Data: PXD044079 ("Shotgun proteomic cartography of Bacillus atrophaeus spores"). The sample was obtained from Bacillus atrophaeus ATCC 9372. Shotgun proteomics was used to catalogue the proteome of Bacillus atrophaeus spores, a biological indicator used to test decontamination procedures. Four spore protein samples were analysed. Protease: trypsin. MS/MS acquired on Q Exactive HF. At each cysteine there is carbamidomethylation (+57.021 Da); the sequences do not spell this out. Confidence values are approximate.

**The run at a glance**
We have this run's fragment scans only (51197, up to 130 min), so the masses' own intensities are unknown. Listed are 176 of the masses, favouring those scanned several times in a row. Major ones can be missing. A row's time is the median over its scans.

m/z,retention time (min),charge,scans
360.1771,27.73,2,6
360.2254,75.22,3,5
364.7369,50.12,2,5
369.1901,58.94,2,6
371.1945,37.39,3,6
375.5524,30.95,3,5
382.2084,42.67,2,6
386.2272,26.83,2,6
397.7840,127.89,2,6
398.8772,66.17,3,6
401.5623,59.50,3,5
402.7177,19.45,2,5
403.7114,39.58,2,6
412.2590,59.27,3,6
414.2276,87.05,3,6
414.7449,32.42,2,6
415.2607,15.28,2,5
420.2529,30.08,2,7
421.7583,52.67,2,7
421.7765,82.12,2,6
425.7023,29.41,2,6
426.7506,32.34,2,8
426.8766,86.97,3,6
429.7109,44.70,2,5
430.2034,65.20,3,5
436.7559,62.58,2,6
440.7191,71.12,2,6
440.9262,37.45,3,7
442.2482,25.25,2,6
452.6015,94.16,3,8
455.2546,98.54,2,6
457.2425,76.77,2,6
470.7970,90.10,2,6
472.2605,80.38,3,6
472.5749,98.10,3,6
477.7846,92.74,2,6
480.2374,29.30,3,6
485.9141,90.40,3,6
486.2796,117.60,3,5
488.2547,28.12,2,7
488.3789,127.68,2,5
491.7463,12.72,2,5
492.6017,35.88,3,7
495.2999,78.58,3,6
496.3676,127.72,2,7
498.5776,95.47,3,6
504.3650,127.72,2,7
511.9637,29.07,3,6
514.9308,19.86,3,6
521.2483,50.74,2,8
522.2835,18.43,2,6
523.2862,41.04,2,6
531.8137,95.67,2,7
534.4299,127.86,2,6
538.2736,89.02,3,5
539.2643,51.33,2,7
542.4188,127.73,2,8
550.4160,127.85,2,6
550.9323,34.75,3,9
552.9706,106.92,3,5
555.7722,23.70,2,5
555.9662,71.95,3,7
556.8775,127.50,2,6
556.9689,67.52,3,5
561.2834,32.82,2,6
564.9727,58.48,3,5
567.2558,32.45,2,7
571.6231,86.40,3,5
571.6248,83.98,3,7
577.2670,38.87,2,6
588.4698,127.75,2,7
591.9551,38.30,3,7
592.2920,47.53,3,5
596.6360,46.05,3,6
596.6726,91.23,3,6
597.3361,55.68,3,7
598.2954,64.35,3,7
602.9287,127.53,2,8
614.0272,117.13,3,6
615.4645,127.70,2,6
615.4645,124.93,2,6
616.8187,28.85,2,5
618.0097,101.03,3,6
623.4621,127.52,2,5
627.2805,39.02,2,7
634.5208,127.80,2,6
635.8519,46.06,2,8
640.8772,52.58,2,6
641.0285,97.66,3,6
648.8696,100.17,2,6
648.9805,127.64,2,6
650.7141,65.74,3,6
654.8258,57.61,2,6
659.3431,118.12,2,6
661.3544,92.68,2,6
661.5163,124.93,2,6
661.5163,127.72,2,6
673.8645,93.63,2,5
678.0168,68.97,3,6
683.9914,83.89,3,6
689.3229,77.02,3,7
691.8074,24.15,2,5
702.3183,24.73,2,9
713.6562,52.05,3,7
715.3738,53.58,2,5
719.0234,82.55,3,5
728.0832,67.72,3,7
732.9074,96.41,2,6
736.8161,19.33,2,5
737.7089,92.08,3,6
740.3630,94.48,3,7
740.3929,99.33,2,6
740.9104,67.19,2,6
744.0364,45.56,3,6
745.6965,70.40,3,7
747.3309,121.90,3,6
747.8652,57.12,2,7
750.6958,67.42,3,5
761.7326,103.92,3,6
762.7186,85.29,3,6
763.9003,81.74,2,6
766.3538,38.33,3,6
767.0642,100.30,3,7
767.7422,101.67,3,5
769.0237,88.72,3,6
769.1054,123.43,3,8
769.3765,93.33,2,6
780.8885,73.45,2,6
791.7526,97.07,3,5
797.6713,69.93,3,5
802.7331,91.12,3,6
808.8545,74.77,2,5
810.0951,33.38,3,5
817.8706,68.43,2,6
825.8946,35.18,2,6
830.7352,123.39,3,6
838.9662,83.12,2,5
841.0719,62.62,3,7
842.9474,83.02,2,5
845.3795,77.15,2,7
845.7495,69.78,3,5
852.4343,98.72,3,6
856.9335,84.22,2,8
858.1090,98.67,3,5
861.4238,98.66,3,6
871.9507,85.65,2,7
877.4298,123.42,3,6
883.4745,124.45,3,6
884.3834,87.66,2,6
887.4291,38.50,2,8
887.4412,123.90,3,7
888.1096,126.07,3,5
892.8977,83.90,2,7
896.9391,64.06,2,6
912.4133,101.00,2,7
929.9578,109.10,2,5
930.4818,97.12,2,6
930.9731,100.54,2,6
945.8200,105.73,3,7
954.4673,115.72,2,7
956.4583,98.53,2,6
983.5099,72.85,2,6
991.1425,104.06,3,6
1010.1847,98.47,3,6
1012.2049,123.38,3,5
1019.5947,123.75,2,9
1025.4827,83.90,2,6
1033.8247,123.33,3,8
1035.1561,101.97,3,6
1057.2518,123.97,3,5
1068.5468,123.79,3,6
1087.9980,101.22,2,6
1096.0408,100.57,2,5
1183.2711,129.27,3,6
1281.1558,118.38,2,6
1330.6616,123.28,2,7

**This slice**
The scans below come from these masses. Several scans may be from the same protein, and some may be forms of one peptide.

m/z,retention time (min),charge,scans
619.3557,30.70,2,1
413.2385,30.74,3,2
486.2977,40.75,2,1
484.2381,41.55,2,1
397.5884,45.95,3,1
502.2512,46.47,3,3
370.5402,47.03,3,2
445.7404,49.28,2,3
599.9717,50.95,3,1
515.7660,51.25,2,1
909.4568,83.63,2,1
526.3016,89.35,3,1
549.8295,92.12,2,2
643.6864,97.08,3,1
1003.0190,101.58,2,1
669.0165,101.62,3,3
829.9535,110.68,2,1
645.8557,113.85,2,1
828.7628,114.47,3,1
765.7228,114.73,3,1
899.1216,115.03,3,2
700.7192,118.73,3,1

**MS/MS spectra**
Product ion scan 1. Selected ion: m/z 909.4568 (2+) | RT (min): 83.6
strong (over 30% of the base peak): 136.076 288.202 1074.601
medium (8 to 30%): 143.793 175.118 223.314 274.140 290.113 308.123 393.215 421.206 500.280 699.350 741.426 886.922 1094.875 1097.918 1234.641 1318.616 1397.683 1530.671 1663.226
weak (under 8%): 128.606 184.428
Fragment matches:
y1 +R: 175.12
y2 +I: 288.20
y4 +PD: 500.28
y6 +QL: 741.43
y9 +PVH: 1074.60
y10 +C: 1234.64
y11 +Y: 1397.68
y11(2+): 699.35
b3 +GSY: 308.12
b4 +I: 421.21
b11: 1318.62
b3-H2O: 290.11
a4: 393.22
imm(Y): 136.08
Matches:
1. GSYIYCPVHQLPDIR (confidence 99%)
From: DNA topoisomerase 4 subunit A (parC, A0ABN3ZB44)

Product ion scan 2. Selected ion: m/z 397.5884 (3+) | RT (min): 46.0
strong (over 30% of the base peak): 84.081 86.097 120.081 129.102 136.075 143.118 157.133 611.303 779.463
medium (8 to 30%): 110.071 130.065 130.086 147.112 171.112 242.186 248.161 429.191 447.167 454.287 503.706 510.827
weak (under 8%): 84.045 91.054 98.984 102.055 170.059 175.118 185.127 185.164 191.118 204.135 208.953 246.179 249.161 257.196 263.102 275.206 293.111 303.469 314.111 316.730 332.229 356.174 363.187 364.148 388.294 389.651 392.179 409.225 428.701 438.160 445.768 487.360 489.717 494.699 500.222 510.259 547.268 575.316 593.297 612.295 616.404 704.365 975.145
Fragment matches:
y1 +K: 147.11
y2 +K: 275.21
y3 +L: 388.29
y4 +V: 487.36
y5 +E: 616.40
y6 +Y: 779.46
y7(2+) +K: 454.29
y8(2+) +L: 510.83
b2 +GI: 171.11
y1-H2O: 129.10
y1-NH3: 130.09
y2-H2O: 257.20
y7-NH3(2+): 445.77
a2: 143.12
int(LK): 242.19
int(YE): 293.11
int(YEV): 392.18
imm(E-H2O): 84.05
imm(K-NH3): 84.08
imm(L/I): 86.10
imm(E): 102.06
imm(Y): 136.08
Matches:
1. GILKYEVLKK (confidence 99%)
From: DUF421 domain-containing protein (BATR1942_01155, A0ABN3Z5F6)

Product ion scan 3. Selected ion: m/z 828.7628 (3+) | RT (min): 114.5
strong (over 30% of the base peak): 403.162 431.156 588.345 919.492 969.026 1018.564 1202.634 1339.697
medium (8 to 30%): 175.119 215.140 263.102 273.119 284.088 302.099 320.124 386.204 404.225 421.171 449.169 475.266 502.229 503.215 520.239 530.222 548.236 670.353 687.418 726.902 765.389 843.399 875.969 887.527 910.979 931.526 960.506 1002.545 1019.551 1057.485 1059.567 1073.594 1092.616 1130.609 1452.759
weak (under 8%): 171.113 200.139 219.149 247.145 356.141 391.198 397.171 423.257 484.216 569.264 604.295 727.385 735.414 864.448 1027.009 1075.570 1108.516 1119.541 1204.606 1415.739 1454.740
Fragment matches:
y1 +R: 175.12
y3 +TQ: 404.23
y4 +A: 475.27
y5 +L: 588.35
y6 +V: 687.42
y8 +SL: 887.53
y9 +D: 1002.55
y10 +A: 1073.59
y11 +E: 1202.63
y12 +H: 1339.70
y12(2+): 670.35
y13 +L: 1452.76
y13(2+): 726.90
y16(2+) +GQI: 875.97
y17(2+) +S: 919.49
y18(2+) +V: 969.03
y19(2+) +V: 1018.56
b3 +EGD: 302.10
b4 +F: 449.17
b5 +V: 548.24
y17-NH3(2+): 910.98
y18-NH3(2+): 960.51
b3-H2O: 284.09
b4-H2O: 431.16
b5-H2O: 530.22
a4: 421.17
a5: 520.24
int(FV-CO): 219.15
int(FV): 247.15
int(DF): 263.10
int(SGQ): 273.12
int(GDF): 320.12
int(SGQI): 386.20
Matches:
1. EGDFVVSGQILHEADSLVLATQR (confidence 99%)
From: DNA topoisomerase 4 subunit A (parC, A0ABN3ZB44)

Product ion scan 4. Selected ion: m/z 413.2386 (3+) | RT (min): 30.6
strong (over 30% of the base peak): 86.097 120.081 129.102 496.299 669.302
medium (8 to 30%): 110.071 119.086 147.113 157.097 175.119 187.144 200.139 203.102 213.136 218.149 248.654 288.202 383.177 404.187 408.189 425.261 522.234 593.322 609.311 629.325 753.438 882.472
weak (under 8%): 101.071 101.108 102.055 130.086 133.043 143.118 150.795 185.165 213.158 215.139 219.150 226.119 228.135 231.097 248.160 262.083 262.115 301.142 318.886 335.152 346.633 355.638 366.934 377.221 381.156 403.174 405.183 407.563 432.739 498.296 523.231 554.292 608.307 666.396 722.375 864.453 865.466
Fragment matches:
y1 +R: 175.12
y2 +I: 288.20
y3 +H: 425.26
y3(2+): 213.14
y4 +A: 496.30
y4(2+): 248.65
y6 +GI: 666.40
y7 +S: 753.44
y7(2+): 377.22
y8 +E: 882.47
b6: 629.33
y8-H2O(2+): 432.74
b2-NH3: 226.12
b5-H2O: 554.29
a1: 101.11
precursor-NH3(3+): 407.56
imm(L/I): 86.10
imm(E): 102.06
imm(H): 110.07
Matches:
1. KNIESGIAHIR (confidence 99%)
From: Small ribosomal subunit protein uS11 (rpsK, A0ABN3ZL78)

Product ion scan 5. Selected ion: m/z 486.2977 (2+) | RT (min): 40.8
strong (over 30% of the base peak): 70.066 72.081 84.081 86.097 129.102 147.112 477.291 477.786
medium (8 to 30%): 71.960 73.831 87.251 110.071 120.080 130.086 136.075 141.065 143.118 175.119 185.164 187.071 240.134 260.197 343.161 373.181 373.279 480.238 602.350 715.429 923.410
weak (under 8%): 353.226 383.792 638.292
Fragment matches:
y1 +K: 147.11
y2 +L: 260.20
y3 +I: 373.28
y5 +ND: 602.35
y6 +I: 715.43
y1-H2O: 129.10
y1-NH3: 130.09
b2-NH3: 240.13
precursor-H2O(2+): 477.29
precursor-NH3(2+): 477.79
int(IND): 343.16
imm(K-NH3): 84.08
imm(L/I): 86.10
Matches:
1. QKINDILK (confidence 99%)
From: Fatty acid metabolism regulator protein (BATR1942_12035, A0ABM5LZY3)

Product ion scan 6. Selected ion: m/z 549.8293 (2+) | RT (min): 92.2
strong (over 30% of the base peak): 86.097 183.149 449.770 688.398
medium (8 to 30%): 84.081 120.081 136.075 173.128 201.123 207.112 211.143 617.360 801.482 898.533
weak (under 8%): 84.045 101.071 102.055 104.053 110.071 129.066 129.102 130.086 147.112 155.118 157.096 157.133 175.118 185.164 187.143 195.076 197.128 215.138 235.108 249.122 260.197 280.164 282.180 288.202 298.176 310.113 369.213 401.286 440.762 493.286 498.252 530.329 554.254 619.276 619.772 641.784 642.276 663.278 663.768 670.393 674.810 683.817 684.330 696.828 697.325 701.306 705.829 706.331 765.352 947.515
Fragment matches:
y1 +R: 175.12
y2 +L: 288.20
y3 +L: 401.29
y4 +E: 530.33
y5 +S: 617.36
y6 +A: 688.40
y7 +I: 801.48
y8 +P: 898.53
y8(2+): 449.77
y9(2+) +S: 493.29
b2 +LS: 201.12
b3 +P: 298.18
y6-H2O: 670.39
y8-H2O(2+): 440.76
b3-H2O: 280.16
a2: 173.13
int(PI-CO): 183.15
int(PI): 211.14
int(PIA): 282.18
int(SPIA): 369.21
int(PIASE): 498.25
imm(E-H2O): 84.05
imm(L/I): 86.10
imm(E): 102.06
Matches:
1. LSPIASELLR (confidence 99%)
From: DNA topoisomerase 4 subunit A (parC, A0ABN3ZB44)

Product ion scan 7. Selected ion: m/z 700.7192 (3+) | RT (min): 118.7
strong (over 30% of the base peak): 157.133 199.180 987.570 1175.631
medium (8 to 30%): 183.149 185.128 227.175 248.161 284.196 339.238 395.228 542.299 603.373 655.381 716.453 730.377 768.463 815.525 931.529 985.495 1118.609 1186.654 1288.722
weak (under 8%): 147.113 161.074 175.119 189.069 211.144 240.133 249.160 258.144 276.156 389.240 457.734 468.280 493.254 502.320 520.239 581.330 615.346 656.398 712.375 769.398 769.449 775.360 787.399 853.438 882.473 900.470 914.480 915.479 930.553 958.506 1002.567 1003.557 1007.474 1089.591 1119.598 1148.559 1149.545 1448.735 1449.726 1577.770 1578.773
Fragment matches:
y1 +K: 147.11
y2 +T: 248.16
y3 +F: 395.23
y4 +F: 542.30
y5 +L: 655.38
y6 +L: 768.46
y7 +Y: 931.53
y8 +A: 1002.57
y9 +S: 1089.59
y10 +P: 1186.65
y12 +FD: 1448.74
y13 +E: 1577.77
y14(2+) +K: 853.44
y16(2+) +PI: 958.51
b2 +AI: 185.13
a2: 157.13
int(PIK): 339.24
int(PIKE): 468.28
int(KEFD): 520.24
int(PIKEF): 615.35
int(PIKEFD): 730.38
y12 M+1: 1449.73
y13 M+1: 1578.77
Matches:
1. AIPIKEFDPSAYLLFFTK (confidence 99%)
From: DNA topoisomerase 4 subunit A (parC, A0ABN3ZB44)

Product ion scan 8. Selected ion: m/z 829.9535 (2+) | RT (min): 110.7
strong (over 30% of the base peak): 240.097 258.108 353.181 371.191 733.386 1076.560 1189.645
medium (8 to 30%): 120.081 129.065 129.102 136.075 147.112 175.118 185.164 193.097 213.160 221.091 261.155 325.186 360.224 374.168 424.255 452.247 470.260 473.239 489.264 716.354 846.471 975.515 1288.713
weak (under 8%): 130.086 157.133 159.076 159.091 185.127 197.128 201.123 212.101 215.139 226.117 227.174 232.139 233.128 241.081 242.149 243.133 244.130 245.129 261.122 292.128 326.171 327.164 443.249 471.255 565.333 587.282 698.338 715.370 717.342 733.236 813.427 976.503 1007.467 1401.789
Fragment matches:
y1 +K: 147.11
y2 +N: 261.16
y3 +V: 360.22
y4 +E: 489.26
y6 +PF: 733.39
y7 +I: 846.47
y8 +E: 975.52
y9 +T: 1076.56
y10 +I: 1189.65
y11 +V: 1288.71
y12 +I: 1401.79
b2 +EQ: 258.11
b3 +I: 371.19
b4 +V: 470.26
b7 +ITE: 813.43
y1-H2O: 129.10
y1-NH3: 130.09
y2-NH3: 244.13
y4-H2O: 471.26
y6-H2O: 715.37
y6-NH3: 716.35
b2-H2O: 240.10
b2-NH3: 241.08
b3-H2O: 353.18
b4-H2O: 452.25
b5-H2O: 565.33
int(IV-CO): 185.16
int(IT-H2O): 197.13
int(IV): 213.16
int(IT): 215.14
int(QI): 242.15
int(EI): 243.13
int(PF): 245.13
int(PFE): 374.17
int(VITE): 443.25
int(PFEV): 473.24
int(PFEVN): 587.28
imm(F): 120.08
Matches:
1. EQIVITEIPFEVNK (confidence 99%)
From: DNA topoisomerase 4 subunit A (parC, A0ABN3ZB44)

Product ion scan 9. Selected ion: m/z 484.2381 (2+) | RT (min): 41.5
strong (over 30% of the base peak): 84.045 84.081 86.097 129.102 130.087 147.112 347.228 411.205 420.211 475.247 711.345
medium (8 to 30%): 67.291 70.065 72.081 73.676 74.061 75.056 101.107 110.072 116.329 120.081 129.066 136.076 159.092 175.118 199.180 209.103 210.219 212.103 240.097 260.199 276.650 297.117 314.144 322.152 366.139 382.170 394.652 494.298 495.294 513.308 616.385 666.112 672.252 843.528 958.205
Fragment matches:
y1 +K: 147.11
y2 +I: 260.20
y3 +S: 347.23
y4 +F: 494.30
y6 +GC: 711.35
y7(2+) +Q: 420.21
b3 +QQG: 314.14
y1-H2O: 129.10
y1-NH3: 130.09
y7-H2O(2+): 411.21
b2-NH3: 240.10
b3-NH3: 297.12
imm(Q-NH3): 84.05
imm(K-NH3): 84.08
imm(L/I): 86.10
imm(K): 101.11
imm(F): 120.08
Matches:
1. QQGCFSIK (confidence 99%)
From: DUF421 domain-containing protein (BATR1942_01155, A0ABN3Z5F6)

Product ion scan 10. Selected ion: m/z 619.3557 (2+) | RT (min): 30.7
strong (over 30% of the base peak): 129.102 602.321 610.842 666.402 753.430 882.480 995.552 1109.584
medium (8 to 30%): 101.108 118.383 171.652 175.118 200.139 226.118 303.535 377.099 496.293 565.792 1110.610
Same neutral mass as scan 4, in a different charge state and at about the same time. Recurring here: that scan's y1, y4, y6, y7 and y8.
Fragment matches:
y1 +R: 175.12
y4 +AHI: 496.29
y6 +GI: 666.40
y7 +S: 753.43
y8 +E: 882.48
y9 +I: 995.55
y10 +N: 1109.58
b2-NH3: 226.12
a1: 101.11
precursor-NH3(2+): 610.84
Matches:
1. KNIESGIAHIR (confidence 99%)
From: Small ribosomal subunit protein uS11 (rpsK, A0ABN3ZL78)

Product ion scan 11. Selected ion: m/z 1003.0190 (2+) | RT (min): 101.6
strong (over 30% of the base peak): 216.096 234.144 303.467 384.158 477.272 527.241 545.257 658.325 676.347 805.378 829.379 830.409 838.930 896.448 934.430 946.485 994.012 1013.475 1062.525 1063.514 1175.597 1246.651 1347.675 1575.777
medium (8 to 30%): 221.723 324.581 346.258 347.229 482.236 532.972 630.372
Fragment matches:
y2 +SK: 234.14
y3 +L: 347.23
y6 +AEE: 676.35
y7 +E: 805.38
y8 +E: 934.43
y9 +K: 1062.53
y10 +L: 1175.60
y11 +A: 1246.65
y12 +T: 1347.68
y14 +DI: 1575.78
y15(2+) +T: 838.93
y17(2+) +TN: 946.49
b5: 545.26
b6 +I: 658.33
b8 +TA: 830.41
b5-H2O: 527.24
precursor-H2O(2+): 994.01
int(TN): 216.10
Matches:
1. LTNTDITALKEEAEELSK (confidence 99%)
From: DNA topoisomerase 4 subunit A (parC, A0ABN3ZB44)

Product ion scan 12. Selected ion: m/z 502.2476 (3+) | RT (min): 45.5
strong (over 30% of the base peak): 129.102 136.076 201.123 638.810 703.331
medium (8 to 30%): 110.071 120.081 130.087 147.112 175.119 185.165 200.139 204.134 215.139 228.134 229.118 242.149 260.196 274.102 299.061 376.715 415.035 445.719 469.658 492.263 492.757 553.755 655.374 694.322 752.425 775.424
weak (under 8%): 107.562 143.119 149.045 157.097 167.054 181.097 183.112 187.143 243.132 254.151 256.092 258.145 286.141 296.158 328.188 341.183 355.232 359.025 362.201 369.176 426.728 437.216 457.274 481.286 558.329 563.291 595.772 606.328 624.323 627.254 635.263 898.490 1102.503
Fragment matches:
y1 +R: 175.12
y5: 635.26
y7(2+) +VR: 445.72
y9(2+) +SE: 553.76
y11(2+) +GI: 638.81
y12(2+) +E: 703.33
b2 +VE: 229.12
b3 +G: 286.14
y12-H2O(2+): 694.32
b8-H2O(2+): 426.73
a2: 201.12
a3: 258.15
Matches:
1. VEGISEVRDETDR (confidence 99%)
From: DNA topoisomerase 4 subunit A (parC, A0ABN3ZB44)

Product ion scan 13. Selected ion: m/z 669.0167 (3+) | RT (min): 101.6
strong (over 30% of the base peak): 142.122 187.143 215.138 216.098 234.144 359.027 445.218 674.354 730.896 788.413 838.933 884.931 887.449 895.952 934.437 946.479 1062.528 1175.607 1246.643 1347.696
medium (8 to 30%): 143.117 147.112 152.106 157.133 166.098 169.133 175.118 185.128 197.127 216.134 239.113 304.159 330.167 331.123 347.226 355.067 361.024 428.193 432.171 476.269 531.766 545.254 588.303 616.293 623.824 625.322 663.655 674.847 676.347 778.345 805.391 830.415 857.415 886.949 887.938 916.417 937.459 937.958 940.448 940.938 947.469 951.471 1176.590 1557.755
Same neutral mass as scan 11, in a different charge state and at about the same time. Recurring here: that scan's y7, y8, y9, y10, y11, y12, y15(2+) and y17(2+).
Fragment matches:
y1 +K: 147.11
y2 +S: 234.14
y3 +L: 347.23
y4 +E: 476.27
y6 +AE: 676.35
y7 +E: 805.39
y8 +E: 934.44
y9 +K: 1062.53
y9(2+): 531.77
y10 +L: 1175.61
y10(2+): 588.30
y11 +A: 1246.64
y11(2+): 623.82
y12 +T: 1347.70
y12(2+): 674.35
y13(2+) +I: 730.90
y14(2+) +D: 788.41
y15(2+) +T: 838.93
y16(2+) +N: 895.95
y17(2+) +T: 946.48
b2 +LT: 215.14
b5 +NTD: 545.25
b8 +ITA: 830.42
y2-H2O: 216.13
y6-NH3(2+): 330.17
y8-H2O: 916.42
y16-H2O(2+): 886.95
y16-NH3(2+): 887.45
y17-H2O(2+): 937.46
y17-NH3(2+): 937.96
b2-H2O: 197.13
a2: 187.14
int(AL-CO): 157.13
int(AL): 185.13
int(TN): 216.10
int(NTD): 331.12
int(TNTD): 432.17
Matches:
1. LTNTDITALKEEAEELSK (confidence 99%)
From: DNA topoisomerase 4 subunit A (parC, A0ABN3ZB44)

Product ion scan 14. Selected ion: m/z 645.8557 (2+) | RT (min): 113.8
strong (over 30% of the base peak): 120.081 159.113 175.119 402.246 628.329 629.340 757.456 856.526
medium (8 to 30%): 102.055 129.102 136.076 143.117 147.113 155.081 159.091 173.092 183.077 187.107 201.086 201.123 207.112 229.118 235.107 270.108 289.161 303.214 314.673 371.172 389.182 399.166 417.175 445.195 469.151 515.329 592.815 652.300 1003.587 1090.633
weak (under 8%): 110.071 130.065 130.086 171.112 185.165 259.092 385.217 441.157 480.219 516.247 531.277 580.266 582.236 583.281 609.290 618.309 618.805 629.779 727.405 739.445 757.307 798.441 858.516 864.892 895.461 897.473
Fragment matches:
y1 +R: 175.12
y2 +N: 289.16
y3 +I: 402.25
y4 +L: 515.33
y6 +EL: 757.46
y7 +V: 856.53
y8 +F: 1003.59
y9 +S: 1090.63
b2 +EA: 201.09
y3-NH3: 385.22
y6-H2O: 739.45
b2-H2O: 183.08
b3-H2O: 270.11
b4-H2O: 417.18
b5-H2O: 516.25
a1: 102.06
a2: 173.09
int(VE-CO): 201.12
int(SF-CO): 207.11
int(VE): 229.12
int(SF): 235.11
imm(F): 120.08
Matches:
1. EASFVELLINR (confidence 99%)
From: Ribose ABC transporter (ATP-binding protein) (BATR1942_15875, A0ABM5M1S4)

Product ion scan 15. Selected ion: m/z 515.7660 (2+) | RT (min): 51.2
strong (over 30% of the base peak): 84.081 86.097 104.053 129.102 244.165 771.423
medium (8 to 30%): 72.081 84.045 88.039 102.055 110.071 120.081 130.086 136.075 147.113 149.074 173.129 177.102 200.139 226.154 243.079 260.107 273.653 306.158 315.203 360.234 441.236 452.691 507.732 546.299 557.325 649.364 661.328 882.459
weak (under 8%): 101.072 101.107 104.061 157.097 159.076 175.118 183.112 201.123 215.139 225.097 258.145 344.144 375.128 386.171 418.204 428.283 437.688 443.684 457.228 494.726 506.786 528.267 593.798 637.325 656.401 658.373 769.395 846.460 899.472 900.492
Fragment matches:
y1 +K: 147.11
y2 +P: 244.17
y3 +A: 315.20
y4 +L: 428.28
y5 +E: 557.33
y6 +V: 656.40
y7 +D: 771.42
y8 +Q: 899.47
b2 +MQ: 260.11
b3 +D: 375.13
y1-H2O: 129.10
y1-NH3: 130.09
y2-H2O: 226.15
y8-NH3: 882.46
y8-H2O(2+): 441.24
b2-NH3: 243.08
int(DVE): 344.14
int(DVEL): 457.23
imm(V): 72.08
imm(E-H2O): 84.05
imm(K-NH3): 84.08
imm(L/I): 86.10
imm(D): 88.04
imm(Q): 101.07
imm(K): 101.11
imm(E): 102.06
imm(M): 104.05
Matches:
1. MQDVELAPK (confidence 99%)
From: DUF421 domain-containing protein (BATR1942_01155, A0ABN3Z5F6)

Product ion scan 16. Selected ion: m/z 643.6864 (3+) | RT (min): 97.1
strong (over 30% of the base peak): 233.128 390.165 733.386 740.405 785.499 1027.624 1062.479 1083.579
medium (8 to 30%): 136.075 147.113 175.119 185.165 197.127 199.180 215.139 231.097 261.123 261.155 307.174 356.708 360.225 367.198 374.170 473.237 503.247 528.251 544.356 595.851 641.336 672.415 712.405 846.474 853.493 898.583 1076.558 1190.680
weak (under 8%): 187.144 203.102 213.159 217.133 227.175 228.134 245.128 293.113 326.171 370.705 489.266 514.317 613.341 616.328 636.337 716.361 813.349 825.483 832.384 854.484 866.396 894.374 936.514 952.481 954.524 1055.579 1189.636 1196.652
Compared with scan 8, this peptide measures about 270.14 Da heavier. Recurring here: that scan's y1, y2, y3, y4, y6, y7, y9 and y10. Shifted by that mass: scan 8's b2 to 528.25 (b5 here), b3 to 641.34 (b6 here), b4 to 740.41 (b7 here), b7 to 1083.58 (b10 here).
Fragment matches:
y1 +K: 147.11
y2 +N: 261.16
y3 +V: 360.23
y4 +E: 489.27
y5 +F: 636.34
y6 +P: 733.39
y6(2+): 367.20
y7 +I: 846.47
y9 +TE: 1076.56
y10 +I: 1189.64
y16(2+): 936.51
b5: 528.25
b6 +I: 641.34
b7 +V: 740.41
b7(2+): 370.71
b8 +I: 853.49
b9 +T: 954.52
b10 +E: 1083.58
b11 +I: 1196.65
y6-NH3: 716.36
a6: 613.34
a7: 712.41
a10: 1055.58
int(PFE): 374.17
int(PFEV): 473.24
Matches:
1. GGREQIVITEIPFEVNK (confidence 99%)
From: DNA topoisomerase 4 subunit A (parC, A0ABN3ZB44)

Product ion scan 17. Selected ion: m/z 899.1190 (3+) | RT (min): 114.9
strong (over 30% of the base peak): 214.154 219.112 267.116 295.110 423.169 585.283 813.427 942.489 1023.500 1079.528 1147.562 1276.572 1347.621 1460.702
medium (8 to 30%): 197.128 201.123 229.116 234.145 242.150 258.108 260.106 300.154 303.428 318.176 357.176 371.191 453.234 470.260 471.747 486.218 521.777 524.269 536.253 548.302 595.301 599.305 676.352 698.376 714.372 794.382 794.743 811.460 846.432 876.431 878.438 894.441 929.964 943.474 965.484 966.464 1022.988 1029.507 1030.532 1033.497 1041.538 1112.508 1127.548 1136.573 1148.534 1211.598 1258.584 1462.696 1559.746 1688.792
Fragment matches:
y2 +SK: 234.15
y5 +SQV: 548.30
y6 +Q: 676.35
y7 +H: 813.43
y9 +GY: 1033.50
y10 +N: 1147.56
y11 +E: 1276.57
y12 +A: 1347.62
y13 +I: 1460.70
y15 +EV: 1688.79
y16(2+) +V: 894.44
y17(2+) +A: 929.96
y18(2+) +A: 965.48
y19(2+) +D: 1022.99
y20(2+) +I: 1079.53
b2 +YM: 295.11
b3 +Q: 423.17
b4 +I: 536.25
y11-H2O: 1258.58
a2: 267.12
int(ID-CO): 201.12
int(QI-CO): 214.15
int(ID): 229.12
int(QI): 242.15
int(DAA): 258.11
int(MQ): 260.11
int(IDA): 300.15
int(DAAV): 357.18
int(IDAA): 371.19
int(QIID): 470.26
Matches:
1. YMQIIDAAVEVIAENGYHQSQVSK isolated at M+2 (confidence 99%)
From: Fatty acid metabolism regulator protein (BATR1942_12035, A0ABM5LZY3)

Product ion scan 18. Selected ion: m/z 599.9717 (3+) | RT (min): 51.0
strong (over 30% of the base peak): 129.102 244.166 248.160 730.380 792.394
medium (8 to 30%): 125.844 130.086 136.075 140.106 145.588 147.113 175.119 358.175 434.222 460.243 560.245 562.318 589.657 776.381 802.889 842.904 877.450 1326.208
Fragment matches:
y1 +K: 147.11
y2 +T: 248.16
y4 +GE: 434.22
y5 +K: 562.32
y7 +TE: 792.39
y14(2+): 842.90
b6: 730.38
b7 +F: 877.45
y1-H2O: 129.10
y1-NH3: 130.09
Matches:
1. LTDRLMFETEKGETK (confidence 99%)
From: DNA topoisomerase 4 subunit A (parC, A0ABN3ZB44)

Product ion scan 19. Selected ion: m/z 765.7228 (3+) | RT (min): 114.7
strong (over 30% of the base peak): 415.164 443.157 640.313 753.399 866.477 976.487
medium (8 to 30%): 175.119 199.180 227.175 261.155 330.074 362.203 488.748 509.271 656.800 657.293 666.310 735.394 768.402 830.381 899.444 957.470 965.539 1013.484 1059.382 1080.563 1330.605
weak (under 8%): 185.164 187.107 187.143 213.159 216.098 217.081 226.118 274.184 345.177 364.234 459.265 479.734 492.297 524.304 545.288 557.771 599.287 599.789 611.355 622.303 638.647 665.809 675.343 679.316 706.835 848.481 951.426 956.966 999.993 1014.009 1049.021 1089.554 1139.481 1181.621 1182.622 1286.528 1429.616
Fragment matches:
y2 +NK: 261.16
y3 +T: 362.20
y4 +F: 509.27
y5 +M: 640.31
y6 +L: 753.40
y7 +L: 866.48
y8 +V: 965.54
y9 +D: 1080.56
y10 +T: 1181.62
b2 +LL: 227.18
b3 +H: 364.23
b4 +Q: 492.30
b6 +FE: 768.40
b7 +M: 899.44
b8 +N: 1013.48
b9(2+) +T: 557.77
b11 +TD: 1330.61
b11(2+): 665.81
y3-NH3: 345.18
y5-H2O: 622.30
y16-H2O(2+): 957.47
b10-H2O(2+): 599.29
b11-H2O(2+): 656.80
b11-NH3(2+): 657.29
b12-NH3(2+): 706.84
a2: 199.18
int(VL-CO): 185.16
int(VL): 213.16
int(NT): 216.10
int(TD): 217.08
b10-H2O(2+) M+1: 599.79
y10 M+1: 1182.62
Matches:
1. LLHQFEMNTTDVLLMFTNK (confidence 99%)
From: DNA topoisomerase 4 subunit A (parC, A0ABN3ZB44)

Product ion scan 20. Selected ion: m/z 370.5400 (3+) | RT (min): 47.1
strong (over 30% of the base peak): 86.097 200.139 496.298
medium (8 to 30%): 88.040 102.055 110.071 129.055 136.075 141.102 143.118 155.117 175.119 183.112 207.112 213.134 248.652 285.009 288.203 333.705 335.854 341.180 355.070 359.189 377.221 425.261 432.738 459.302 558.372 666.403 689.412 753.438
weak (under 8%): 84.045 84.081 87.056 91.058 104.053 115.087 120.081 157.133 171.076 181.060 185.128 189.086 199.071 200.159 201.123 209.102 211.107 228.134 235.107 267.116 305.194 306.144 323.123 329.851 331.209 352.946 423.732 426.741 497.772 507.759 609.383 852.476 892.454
Against scan 4, this peptide measures about 128.10 Da lighter. Shared peaks include that scan's y2, y3, y3(2+), y4, y4(2+), y6, y7 and y7(2+).
Fragment matches:
y1 +R: 175.12
y2 +I: 288.20
y3 +H: 425.26
y3(2+): 213.13
y4 +A: 496.30
y4(2+): 248.65
y5 +I: 609.38
y5(2+): 305.19
y6 +G: 666.40
y6(2+): 333.71
y7 +S: 753.44
y7(2+): 377.22
b2 +NI: 228.13
y8-H2O(2+): 432.74
b2-NH3: 211.11
a1: 87.06
a2: 200.14
int(IA-CO): 157.13
int(IA): 185.13
int(AH): 209.10
imm(E-H2O): 84.05
imm(L/I): 86.10
imm(E): 102.06
imm(H): 110.07
Matches:
1. NIESGIAHIR (confidence 99%)
From: Small ribosomal subunit protein uS11 (rpsK, A0ABN3ZL78)

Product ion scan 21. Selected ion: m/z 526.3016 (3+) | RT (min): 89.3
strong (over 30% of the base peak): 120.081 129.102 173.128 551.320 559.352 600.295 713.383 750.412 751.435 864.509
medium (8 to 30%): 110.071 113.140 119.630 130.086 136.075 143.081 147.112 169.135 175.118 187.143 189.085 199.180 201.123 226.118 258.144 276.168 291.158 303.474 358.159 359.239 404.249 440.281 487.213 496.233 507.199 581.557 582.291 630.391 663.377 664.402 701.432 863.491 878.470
Fragment matches:
y1 +K: 147.11
y3 +KE: 404.25
y4 +F: 551.32
y5 +L: 664.40
y6 +S: 751.44
y7 +I: 864.51
b4: 487.21
b5 +I: 600.30
b6 +L: 713.38
y1-H2O: 129.10
y1-NH3: 130.09
y2-H2O: 258.14
b2-NH3: 226.12
b5-H2O: 582.29
int(IS-CO): 173.13
int(IS): 201.12
int(FK): 276.17
int(EDI): 358.16
imm(F): 120.08
Matches:
1. NKEDILISLFKEK (confidence 99%)
From: Fatty acid metabolism regulator protein (BATR1942_12035, A0ABM5LZY3)

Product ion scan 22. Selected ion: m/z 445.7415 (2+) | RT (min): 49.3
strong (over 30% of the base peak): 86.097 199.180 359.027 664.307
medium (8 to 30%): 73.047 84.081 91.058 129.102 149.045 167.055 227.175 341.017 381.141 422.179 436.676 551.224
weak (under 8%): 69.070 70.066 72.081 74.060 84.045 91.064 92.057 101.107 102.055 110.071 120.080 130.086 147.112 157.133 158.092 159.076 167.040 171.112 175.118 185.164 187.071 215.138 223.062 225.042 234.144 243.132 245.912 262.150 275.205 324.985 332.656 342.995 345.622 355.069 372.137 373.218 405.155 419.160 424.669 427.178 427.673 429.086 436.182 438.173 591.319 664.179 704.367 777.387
Fragment matches:
y1 +R: 175.12
y2 +S: 262.15
y3 +C: 422.18
y4 +E: 551.22
y5 +I: 664.31
y5(2+): 332.66
y6 +L: 777.39
b2 +LL: 227.18
y1-NH3: 158.09
y3-NH3: 405.16
a2: 199.18
int(IE-CO): 215.14
int(IE): 243.13
imm(E-H2O): 84.05
imm(L/I): 86.10
imm(E): 102.06
Matches:
1. LLIECSR (confidence 99%)
From: Spore coat protein (Insoluble fraction) (BATR1942_03525, A0ABM5LV10)

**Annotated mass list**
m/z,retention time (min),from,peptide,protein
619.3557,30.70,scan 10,KNIESGIAHIR,rpsK
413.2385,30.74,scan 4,KNIESGIAHIR,rpsK
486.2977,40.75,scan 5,QKINDILK,Fatty acid metabolism regulator protein (A0ABM5LZY3)
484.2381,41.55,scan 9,QQGCFSIK,DUF421 domain-containing protein (A0ABN3Z5F6)
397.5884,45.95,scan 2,GILKYEVLKK,DUF421 domain-containing protein (A0ABN3Z5F6)
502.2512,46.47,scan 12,VEGISEVRDETDR,parC
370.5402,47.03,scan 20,NIESGIAHIR,rpsK
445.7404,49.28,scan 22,LLIECSR,Spore coat protein (Insoluble fraction) (A0ABM5LV10)
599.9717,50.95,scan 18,LTDRLMFETEKGETK,parC
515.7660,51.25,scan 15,MQDVELAPK,DUF421 domain-containing protein (A0ABN3Z5F6)
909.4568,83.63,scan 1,GSYIYCPVHQLPDIR,parC
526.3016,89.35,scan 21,NKEDILISLFKEK,Fatty acid metabolism regulator protein (A0ABM5LZY3)
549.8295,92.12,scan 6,LSPIASELLR,parC
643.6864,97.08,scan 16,GGREQIVITEIPFEVNK,parC
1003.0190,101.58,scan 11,LTNTDITALKEEAEELSK,parC
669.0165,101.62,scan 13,LTNTDITALKEEAEELSK,parC
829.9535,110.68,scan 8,EQIVITEIPFEVNK,parC
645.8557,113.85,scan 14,EASFVELLINR,Ribose ABC transporter (ATP-binding protein) (A0ABM5M1S4)
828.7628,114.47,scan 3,EGDFVVSGQILHEADSLVLATQR,parC
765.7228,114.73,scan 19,LLHQFEMNTTDVLLMFTNK,parC
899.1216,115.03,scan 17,YMQIIDAAVEVIAENGYHQSQVSK isolated at M+2,Fatty acid metabolism regulator protein (A0ABM5LZY3)
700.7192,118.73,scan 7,AIPIKEFDPSAYLLFFTK,parC

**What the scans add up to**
- Scans 1, 3, 6, 7, 8, 11, 12, 13, 16, 18 and 19: 10 peptides of DNA topoisomerase 4 subunit A (parC, A0ABN3ZB44). These scans cover residues 126-135, 252-268, 284-296, 430-447, 539-572, 595-612, 690-712 and 754-768 of its 806 residues.
- Scans 2, 9 and 15: 3 peptides of DUF421 domain-containing protein (BATR1942_01155, A0ABN3Z5F6). These scans cover residues 101-110, 124-131 and 157-165 of its 231 residues.
- Scans 4, 10 and 20: 2 peptides of Small ribosomal subunit protein uS11 (rpsK, A0ABN3ZL78). These scans cover residues 16-26 of its 131 residues.
- Scans 5, 17 and 21: 3 peptides of Fatty acid metabolism regulator protein (BATR1942_12035, A0ABM5LZY3). These scans cover residues 8-31, 49-61 and 117-124 of its 194 residues.